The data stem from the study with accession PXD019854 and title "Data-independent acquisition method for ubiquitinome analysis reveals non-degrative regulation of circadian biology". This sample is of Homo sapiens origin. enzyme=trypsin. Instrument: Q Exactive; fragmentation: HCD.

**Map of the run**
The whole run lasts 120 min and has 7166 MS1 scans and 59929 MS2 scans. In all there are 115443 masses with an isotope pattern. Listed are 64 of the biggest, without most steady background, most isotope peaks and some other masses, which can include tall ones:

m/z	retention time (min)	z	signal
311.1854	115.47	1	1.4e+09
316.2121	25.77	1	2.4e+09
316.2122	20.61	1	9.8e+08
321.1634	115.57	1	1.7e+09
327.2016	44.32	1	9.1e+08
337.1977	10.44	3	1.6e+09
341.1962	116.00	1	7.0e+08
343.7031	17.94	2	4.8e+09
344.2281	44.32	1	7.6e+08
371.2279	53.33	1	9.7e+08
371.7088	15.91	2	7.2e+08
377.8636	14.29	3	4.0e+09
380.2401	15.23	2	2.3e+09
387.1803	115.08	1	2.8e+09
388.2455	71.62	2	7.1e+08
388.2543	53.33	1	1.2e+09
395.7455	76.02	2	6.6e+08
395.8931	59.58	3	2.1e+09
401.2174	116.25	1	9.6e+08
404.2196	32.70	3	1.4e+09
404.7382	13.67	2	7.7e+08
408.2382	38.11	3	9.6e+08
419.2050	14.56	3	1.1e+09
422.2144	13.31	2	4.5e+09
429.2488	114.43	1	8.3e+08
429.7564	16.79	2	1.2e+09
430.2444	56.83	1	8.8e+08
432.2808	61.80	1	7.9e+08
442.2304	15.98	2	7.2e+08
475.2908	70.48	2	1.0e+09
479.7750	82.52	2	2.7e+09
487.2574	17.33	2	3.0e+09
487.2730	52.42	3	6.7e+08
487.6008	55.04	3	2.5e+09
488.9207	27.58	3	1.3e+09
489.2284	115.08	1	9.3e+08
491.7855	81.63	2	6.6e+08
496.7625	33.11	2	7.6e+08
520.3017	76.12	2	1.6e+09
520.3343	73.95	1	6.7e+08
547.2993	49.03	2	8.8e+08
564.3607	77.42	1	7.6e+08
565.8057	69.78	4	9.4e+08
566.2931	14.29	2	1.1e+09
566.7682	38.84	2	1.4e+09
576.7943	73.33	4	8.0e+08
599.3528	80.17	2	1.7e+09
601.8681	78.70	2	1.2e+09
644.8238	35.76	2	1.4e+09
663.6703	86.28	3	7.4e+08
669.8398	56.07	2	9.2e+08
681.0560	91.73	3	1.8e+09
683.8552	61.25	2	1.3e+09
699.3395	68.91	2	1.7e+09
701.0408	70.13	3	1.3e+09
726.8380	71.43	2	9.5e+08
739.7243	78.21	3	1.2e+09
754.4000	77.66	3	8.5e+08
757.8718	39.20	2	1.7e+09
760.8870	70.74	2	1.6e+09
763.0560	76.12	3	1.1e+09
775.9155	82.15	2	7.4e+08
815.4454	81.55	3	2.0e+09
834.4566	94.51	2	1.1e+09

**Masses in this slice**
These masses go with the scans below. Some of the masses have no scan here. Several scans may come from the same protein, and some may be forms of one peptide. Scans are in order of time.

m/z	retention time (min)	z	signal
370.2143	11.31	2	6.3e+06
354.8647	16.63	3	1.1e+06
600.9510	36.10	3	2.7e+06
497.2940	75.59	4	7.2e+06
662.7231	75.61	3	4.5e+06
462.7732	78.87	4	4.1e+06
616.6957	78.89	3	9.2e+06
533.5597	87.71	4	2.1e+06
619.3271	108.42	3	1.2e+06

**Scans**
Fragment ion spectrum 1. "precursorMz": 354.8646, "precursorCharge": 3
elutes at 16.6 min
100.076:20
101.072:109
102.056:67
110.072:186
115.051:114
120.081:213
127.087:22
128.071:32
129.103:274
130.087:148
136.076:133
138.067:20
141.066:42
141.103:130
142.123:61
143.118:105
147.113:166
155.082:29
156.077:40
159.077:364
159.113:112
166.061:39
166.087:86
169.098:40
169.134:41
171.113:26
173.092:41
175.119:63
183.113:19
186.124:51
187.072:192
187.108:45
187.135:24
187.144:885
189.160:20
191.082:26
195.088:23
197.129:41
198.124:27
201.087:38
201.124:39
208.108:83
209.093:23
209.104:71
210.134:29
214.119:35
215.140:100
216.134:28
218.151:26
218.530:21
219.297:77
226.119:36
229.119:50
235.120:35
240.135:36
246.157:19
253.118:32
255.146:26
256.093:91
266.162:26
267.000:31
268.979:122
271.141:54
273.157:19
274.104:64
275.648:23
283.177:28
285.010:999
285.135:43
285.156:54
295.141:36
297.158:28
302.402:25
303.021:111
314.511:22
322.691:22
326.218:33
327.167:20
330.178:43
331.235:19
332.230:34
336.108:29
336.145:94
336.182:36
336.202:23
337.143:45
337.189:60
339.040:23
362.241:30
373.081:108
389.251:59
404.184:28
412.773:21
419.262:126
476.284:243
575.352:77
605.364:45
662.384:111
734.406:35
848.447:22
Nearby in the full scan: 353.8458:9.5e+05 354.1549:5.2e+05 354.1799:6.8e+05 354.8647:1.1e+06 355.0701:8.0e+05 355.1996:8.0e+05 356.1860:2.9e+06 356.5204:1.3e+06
Hits:
#1 TIDASVSK[+114.0429]K (99%)
Annotation: y1-H2O+ 129.103, y1-NH3+ 130.087, y1+ 147.113, a2+ 187.144, b2-H2O+ 197.129, b2+ 215.140, internal-DAS-H2O 256.093, internal-DAS 274.104, y5-H2O++ 322.691, y2+ 389.251, y3+ 476.284, y4+ 575.352, y5+ 662.384, y7+ 848.447

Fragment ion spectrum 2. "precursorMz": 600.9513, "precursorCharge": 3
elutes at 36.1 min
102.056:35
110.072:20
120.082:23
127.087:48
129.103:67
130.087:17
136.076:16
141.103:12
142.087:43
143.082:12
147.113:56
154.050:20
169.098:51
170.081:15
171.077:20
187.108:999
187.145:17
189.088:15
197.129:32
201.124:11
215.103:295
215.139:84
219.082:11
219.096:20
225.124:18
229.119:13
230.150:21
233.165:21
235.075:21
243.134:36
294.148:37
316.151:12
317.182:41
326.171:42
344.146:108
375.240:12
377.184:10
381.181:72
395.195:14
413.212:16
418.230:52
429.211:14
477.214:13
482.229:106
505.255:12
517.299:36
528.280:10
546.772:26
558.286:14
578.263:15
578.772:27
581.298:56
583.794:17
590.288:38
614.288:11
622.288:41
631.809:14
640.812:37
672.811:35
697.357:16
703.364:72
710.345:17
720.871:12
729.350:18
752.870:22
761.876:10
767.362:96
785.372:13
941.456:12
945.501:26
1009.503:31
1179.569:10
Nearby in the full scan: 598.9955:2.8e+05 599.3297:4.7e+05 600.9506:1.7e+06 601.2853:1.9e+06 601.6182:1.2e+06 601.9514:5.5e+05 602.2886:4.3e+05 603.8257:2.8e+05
Hits:
#1 DVELTSM[+15.9949]K[+114.0429]GEVTSM[+15.9949]K (99%)
Annotation: imm E 102.056, y1-H2O+ 129.103, y1-NH3+ 130.087, y1+ 147.113, internal-TS-H2O 171.077, a2+ 187.108, internal-LT-CO 187.145, internal-TS 189.088, internal-LT-H2O 197.129, internal-VT 201.124, b2+ 215.103, internal-LT 215.139, internal-EL-H2O 225.124, internal-VE 229.119, y2-CH4SO+ 230.150, internal-SM[+15.9949] 235.075, internal-EL 243.134, y2+ 294.148, a3+ 316.151, y3-CH4SO+ 317.182, b3+ 344.146, y3+ 381.181, y4-CH4SO+ 418.230, internal-K[+114.0429]GE 429.211, internal-SM[+15.9949]K[+114.0429] 477.214, y4+ 482.229, y8++ 505.255, y5-CH4SO+ 517.299, internal-K[+114.0429]GEV 528.280, y9-CH4SO++ 546.772, internal-TSM[+15.9949]K[+114.0429] 578.263, y9++ 578.772, y5+ 581.298, y10-CH4SO++ 590.288, y10++ 622.288, y11-CH4SO++ 640.812, y11++ 672.811, y12-CH4SO++ 697.357, y7-CH4SO+ 703.364, y6+ 710.345, y12++ 729.350, y7+ 767.362, y8-CH4SO+ 945.501, y8+ 1009.503, y10-CH4SO+ 1179.569

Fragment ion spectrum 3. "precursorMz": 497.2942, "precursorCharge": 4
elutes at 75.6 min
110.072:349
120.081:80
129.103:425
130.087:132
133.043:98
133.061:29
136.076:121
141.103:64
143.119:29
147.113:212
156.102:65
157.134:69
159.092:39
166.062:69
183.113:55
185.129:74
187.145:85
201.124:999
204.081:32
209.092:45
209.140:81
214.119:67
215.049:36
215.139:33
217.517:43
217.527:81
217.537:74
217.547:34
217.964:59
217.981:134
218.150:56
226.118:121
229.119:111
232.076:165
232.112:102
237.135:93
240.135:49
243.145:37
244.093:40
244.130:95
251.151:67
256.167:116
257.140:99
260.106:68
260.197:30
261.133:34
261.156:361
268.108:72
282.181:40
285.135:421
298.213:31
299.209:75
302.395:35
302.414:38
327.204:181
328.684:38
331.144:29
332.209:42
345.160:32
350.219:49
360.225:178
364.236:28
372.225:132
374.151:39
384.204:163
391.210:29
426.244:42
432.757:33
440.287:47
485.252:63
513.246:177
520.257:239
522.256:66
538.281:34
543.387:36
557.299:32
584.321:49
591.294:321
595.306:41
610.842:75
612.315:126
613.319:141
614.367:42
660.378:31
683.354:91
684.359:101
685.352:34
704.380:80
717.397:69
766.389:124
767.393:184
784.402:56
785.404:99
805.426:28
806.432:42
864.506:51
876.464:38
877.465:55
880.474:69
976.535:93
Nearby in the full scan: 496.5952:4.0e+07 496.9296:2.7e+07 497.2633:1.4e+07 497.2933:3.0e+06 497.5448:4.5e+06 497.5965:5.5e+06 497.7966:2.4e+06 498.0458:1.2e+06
Hits:
#1 LAAAILGGVDQIHIK[+114.0429]PGAK (99%)
Annotation: imm H 110.072, y1-H2O+ 129.103, y1-NH3+ 130.087, y1+ 147.113, a2+ 157.134, b2+ 185.129, y2-NH3+ 201.124, internal-AAA 214.119, y2+ 218.150, internal-PGA 226.118, b3+ 256.167, internal-AIL 298.213, a4+ 299.209, b4+ 327.204, internal-IHI 364.236, y4+ 372.225, y7++ 432.757, b5+ 440.287, y10++ 610.842, y5+ 614.367, y11++ 660.378, y13++ 717.397, y7+ 864.506
Probably co-isolated: DIFHVATLAC[+57.0215]VNK, 3+, precursor 496.60. Ions: b2+ 229.119, y2+ 261.156, y3+ 360.225, b4+ 513.246, y4+ 520.257, y5+ 591.294, b5+ 612.315, b6+ 683.354, y6+ 704.380, b7+ 784.402, y7+ 805.426, y8+ 876.464

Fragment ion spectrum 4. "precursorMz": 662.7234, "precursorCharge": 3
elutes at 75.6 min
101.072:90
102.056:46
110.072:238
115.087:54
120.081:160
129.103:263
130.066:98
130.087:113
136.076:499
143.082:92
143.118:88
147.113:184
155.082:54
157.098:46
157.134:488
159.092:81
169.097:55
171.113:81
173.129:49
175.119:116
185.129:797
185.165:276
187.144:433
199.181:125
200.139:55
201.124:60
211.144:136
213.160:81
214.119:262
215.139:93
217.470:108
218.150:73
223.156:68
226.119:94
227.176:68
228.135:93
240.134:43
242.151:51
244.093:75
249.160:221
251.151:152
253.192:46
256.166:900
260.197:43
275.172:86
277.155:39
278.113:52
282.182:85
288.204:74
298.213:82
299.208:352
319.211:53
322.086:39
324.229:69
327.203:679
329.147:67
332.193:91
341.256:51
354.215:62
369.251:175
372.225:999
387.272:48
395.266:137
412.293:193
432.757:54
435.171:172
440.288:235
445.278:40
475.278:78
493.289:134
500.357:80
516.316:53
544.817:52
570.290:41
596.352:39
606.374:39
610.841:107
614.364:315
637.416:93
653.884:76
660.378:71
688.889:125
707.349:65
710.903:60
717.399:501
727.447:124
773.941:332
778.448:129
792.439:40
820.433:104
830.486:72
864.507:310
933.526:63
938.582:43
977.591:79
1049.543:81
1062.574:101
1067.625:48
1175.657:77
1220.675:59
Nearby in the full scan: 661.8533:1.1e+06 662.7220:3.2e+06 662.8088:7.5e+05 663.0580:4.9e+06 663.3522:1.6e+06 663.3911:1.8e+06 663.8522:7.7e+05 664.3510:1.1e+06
The same neutral mass as scan 3, in a different charge state and at about the same time. The peaks in common include that scan's y2+, y4+, y5+, y7+, y7++, y10++, y11++ and y13++.
Hits:
#1 LAAAILGGVDQIHIK[+114.0429]PGAK (99%)
Annotation: imm Q 101.072, imm H 110.072, internal-AA-CO 115.087, y1-H2O+ 129.103, y1-NH3+ 130.087, internal-AA 143.082, internal-LG-CO 143.118, y1+ 147.113, internal-PG 155.082, internal-GV 157.098, a2+ 157.134, internal-LG 171.113, b2+ 185.129, internal-IL-CO 199.181, y2-H2O+ 200.139, y2-NH3+ 201.124, internal-AAA 214.119, y2+ 218.150, internal-IH-CO 223.156, internal-PGA 226.119, internal-IL 227.176, internal-LGG 228.135, internal-QI 242.151, internal-DQ 244.093, internal-IH 251.151, b3+ 256.166, y3+ 275.172, internal-AIL 298.213, a4+ 299.208, b4+ 327.203, internal-GGVD 329.147, y4-H2O+ 354.215, internal-AAIL 369.251, y4+ 372.225, a5+ 412.293, y7++ 432.757, b5+ 440.288, internal-HIK[+114.0429] 493.289, y9-NH3++ 544.817, internal-IHIK[+114.0429] 606.374, y10++ 610.841, y5+ 614.364, y11++ 660.378, y12++ 688.889, y13++ 717.399, y6+ 727.447, y14++ 773.941, y15++ 830.486, y7+ 864.507, y8+ 977.591, y10+ 1220.675

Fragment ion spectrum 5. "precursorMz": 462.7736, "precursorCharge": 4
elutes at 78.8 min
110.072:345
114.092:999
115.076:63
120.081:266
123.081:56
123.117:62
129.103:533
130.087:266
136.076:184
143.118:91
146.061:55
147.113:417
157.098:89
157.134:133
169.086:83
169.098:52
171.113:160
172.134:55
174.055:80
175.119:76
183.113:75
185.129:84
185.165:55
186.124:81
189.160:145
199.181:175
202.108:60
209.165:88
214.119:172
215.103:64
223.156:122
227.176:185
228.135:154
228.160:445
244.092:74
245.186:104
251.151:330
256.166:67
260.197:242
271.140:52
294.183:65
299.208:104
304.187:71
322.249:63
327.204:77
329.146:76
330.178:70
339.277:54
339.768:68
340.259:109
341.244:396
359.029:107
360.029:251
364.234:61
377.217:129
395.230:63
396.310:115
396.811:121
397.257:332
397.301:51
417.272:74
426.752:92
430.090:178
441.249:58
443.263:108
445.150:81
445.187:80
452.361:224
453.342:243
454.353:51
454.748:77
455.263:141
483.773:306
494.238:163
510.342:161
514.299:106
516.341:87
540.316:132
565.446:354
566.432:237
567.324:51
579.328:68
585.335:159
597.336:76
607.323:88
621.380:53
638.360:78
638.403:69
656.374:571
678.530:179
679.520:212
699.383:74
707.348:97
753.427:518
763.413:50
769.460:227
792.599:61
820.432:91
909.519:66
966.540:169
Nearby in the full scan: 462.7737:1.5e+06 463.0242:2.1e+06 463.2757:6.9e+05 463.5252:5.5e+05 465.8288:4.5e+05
Hits:
#1 SK[+114.0429]LAAAILGGVDQIHIK (99%)
Annotation: imm H 110.072, y1-H2O+ 129.103, y1-NH3+ 130.087, y1+ 147.113, internal-AAA 214.119, internal-LGG 228.135, internal-LAA 256.166, y2+ 260.197, internal-LAAA 327.204, internal-GGVD 329.146, b2+ 330.178, internal-IHI 364.234, y6++ 377.217, y3+ 397.257, y7++ 426.752, b3+ 443.263, y8++ 455.263, y9++ 483.773, internal-DQIH 494.238, y4+ 510.342, b4+ 514.299, y10++ 540.316, b5-H2O+ 567.324, b5+ 585.335, b12-NH3++ 597.336, b6-H2O+ 638.360, y5+ 638.403, b6+ 656.374, y6+ 753.427, b7+ 769.460, y8+ 909.519, y9+ 966.540

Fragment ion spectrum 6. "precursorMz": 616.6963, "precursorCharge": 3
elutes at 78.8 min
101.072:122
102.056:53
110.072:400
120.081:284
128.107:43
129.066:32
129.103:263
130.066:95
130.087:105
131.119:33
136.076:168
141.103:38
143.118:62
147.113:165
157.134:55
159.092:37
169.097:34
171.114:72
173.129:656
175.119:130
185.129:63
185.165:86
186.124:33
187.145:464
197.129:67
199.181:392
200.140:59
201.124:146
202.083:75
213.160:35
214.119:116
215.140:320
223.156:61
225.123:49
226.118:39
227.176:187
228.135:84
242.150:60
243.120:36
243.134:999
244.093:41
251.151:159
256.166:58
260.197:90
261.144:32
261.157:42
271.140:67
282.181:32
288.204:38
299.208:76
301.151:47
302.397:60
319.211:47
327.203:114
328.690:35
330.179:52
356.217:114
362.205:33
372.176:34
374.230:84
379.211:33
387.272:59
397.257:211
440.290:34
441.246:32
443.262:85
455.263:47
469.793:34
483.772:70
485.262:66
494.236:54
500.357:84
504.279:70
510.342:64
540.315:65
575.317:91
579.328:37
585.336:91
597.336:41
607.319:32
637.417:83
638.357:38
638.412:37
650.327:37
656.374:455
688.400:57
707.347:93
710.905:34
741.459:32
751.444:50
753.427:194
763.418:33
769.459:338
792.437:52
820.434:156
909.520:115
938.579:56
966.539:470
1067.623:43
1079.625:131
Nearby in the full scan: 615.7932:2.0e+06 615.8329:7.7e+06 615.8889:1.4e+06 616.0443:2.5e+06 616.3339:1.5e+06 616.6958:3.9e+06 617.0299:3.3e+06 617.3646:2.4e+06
Same neutral mass as scan 5, in a different charge state and at about the same time. Recurring here: that scan's y3+, y4+, y6+, y8+, y8++, y9+, y9++ and y10++.
Hits:
#1 SK[+114.0429]LAAAILGGVDQIHIK (99%)
Annotation: imm Q 101.072, imm H 110.072, y1-H2O+ 129.103, y1-NH3+ 130.087, y1+ 147.113, internal-AAA 214.119, internal-LGG 228.135, internal-LAA 256.166, y2+ 260.197, internal-LAAA 327.203, b6++ 328.690, b2+ 330.179, internal-QIH 379.211, y3+ 397.257, b3+ 443.262, y8++ 455.263, y9++ 483.772, internal-DQIH 494.236, y4+ 510.342, y10++ 540.315, b5+ 585.336, b12-NH3++ 597.336, b6+ 656.374, a7+ 741.459, b7-H2O+ 751.444, y6+ 753.427, b7+ 769.459, y8+ 909.520, y9+ 966.539, y10+ 1079.625

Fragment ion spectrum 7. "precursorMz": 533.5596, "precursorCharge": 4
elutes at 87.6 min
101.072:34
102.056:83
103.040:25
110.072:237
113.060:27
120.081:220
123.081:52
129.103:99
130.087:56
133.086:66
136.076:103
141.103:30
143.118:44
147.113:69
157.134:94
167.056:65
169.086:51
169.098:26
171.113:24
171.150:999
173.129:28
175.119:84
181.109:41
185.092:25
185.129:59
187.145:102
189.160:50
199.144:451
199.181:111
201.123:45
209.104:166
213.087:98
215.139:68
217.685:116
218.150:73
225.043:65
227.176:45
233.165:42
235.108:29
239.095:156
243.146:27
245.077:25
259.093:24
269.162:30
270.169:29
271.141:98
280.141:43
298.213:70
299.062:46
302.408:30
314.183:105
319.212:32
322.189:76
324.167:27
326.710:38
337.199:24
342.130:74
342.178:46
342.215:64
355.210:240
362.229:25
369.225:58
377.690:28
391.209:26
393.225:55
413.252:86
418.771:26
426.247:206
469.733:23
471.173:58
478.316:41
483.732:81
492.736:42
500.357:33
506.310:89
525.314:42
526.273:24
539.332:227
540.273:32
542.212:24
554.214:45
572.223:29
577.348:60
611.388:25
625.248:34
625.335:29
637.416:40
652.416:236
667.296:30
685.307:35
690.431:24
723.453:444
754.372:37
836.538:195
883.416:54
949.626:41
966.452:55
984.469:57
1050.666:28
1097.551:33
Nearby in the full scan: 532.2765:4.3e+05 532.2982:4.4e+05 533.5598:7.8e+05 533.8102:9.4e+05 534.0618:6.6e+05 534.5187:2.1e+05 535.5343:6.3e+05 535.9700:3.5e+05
Hits:
#1 VVVK[+114.0429]APDEETLIALLAHAK (99%)
Annotation: imm E 102.056, imm H 110.072, y1-H2O+ 129.103, y1-NH3+ 130.087, internal-AP-CO 141.103, y1+ 147.113, internal-IA-CO 157.134, internal-AP 169.098, a2+ 171.150, internal-AH-CO 181.109, internal-PD-CO 185.092, internal-IA 185.129, internal-TL-CO 187.145, b2+ 199.144, internal-LI-CO 199.181, y2-NH3+ 201.123, internal-AH 209.104, internal-PD 213.087, internal-TL 215.139, y2+ 218.150, internal-LI 227.176, internal-DE 245.077, internal-EE 259.093, y5++ 270.169, internal-AHA 280.141, b3+ 298.213, internal-K[+114.0429]A 314.183, internal-LAH 322.189, y6++ 326.710, y3-H2O+ 337.199, internal-PDE 342.130, internal-VK[+114.0429] 342.215, y3+ 355.210, y7++ 362.229, internal-LAHA 393.225, internal-VK[+114.0429]A 413.252, y8++ 418.771, y4+ 426.247, internal-PDEE 471.173, y5+ 539.332, internal-PDEET 572.223, b5+ 611.388, y6+ 652.416, internal-PDEETL 685.307, b6-H2O+ 690.431, y7+ 723.453, y8+ 836.538, y9+ 949.626, y10+ 1050.666

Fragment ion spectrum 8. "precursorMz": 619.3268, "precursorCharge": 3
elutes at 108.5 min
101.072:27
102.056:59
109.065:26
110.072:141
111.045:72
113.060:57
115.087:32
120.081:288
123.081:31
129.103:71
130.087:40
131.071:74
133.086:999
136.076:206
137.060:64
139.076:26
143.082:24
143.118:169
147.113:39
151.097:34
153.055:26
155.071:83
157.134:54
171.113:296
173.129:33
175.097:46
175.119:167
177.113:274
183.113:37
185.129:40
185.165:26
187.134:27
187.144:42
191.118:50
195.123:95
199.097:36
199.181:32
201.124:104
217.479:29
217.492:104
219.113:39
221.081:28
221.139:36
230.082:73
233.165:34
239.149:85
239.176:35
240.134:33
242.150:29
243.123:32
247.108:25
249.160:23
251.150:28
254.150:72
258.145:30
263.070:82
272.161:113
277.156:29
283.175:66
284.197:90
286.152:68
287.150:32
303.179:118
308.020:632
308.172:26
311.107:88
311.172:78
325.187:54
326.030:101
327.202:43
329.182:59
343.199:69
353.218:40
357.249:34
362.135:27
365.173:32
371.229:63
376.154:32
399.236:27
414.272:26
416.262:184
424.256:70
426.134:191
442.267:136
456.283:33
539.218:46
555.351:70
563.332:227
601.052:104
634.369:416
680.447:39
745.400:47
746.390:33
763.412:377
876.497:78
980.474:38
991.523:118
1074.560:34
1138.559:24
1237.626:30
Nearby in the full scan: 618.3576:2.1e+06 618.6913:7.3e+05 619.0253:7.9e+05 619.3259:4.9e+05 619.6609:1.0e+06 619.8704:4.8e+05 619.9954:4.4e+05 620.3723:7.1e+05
Hits:
#1 VAISAIYM[+15.9949]DLEAFLQR (99%)
Annotation: imm Q 101.072, imm E 102.056, imm F 120.081, imm Y 136.076, a2+ 143.118, b2+ 171.113, y1+ 175.119, internal-AIS-H2O 254.150, internal-AIS 272.161, b3+ 284.197, y2-NH3+ 286.152, y2+ 303.179, internal-AISA 343.199, b4-H2O+ 353.218, b4+ 371.229, internal-M[+15.9949]DL 376.154, y3-NH3+ 399.236, a5+ 414.272, y3+ 416.262, b5-H2O+ 424.256, internal-YM[+15.9949]D 426.134, b5+ 442.267, internal-IYM[+15.9949]D 539.218, b6+ 555.351, y4+ 563.332, y5+ 634.369, y6-H2O+ 745.400, y6-NH3+ 746.390, y6+ 763.412, y7+ 876.497, b9+ 980.474, y8+ 991.523, y9-CH4SO+ 1074.560, y9+ 1138.559, y10-CH4SO+ 1237.626

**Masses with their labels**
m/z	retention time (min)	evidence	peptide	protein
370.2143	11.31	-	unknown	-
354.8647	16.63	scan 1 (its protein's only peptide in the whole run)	TIDASVSK[+114.0429]K	ATF7IP (rests on one peptide)
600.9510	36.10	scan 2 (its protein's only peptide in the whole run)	DVELTSM[+15.9949]K[+114.0429]GEVTSM[+15.9949]K	CCNB1IP1 (rests on one peptide)
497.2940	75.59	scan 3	LAAAILGGVDQIHIK[+114.0429]PGAK	FBL
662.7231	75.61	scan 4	LAAAILGGVDQIHIK[+114.0429]PGAK	FBL
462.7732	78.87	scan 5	SK[+114.0429]LAAAILGGVDQIHIK	FBL (or a close relative)
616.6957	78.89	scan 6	SK[+114.0429]LAAAILGGVDQIHIK	FBL (or a close relative)
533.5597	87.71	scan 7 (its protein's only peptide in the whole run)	VVVK[+114.0429]APDEETLIALLAHAK	PTRH2 (rests on one peptide)
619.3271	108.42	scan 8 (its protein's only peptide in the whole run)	VAISAIYM[+15.9949]DLEAFLQR	PRUNE1 (rests on one peptide)

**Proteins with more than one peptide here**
- Scans 3, 4, 5 and 6: 2 peptides of rRNA 2'-O-methyltransferase fibrillarin (FBL, P22087). These scans cover residues 142-162 of its 321 residues. 1 of the peptides could also come from a close relative.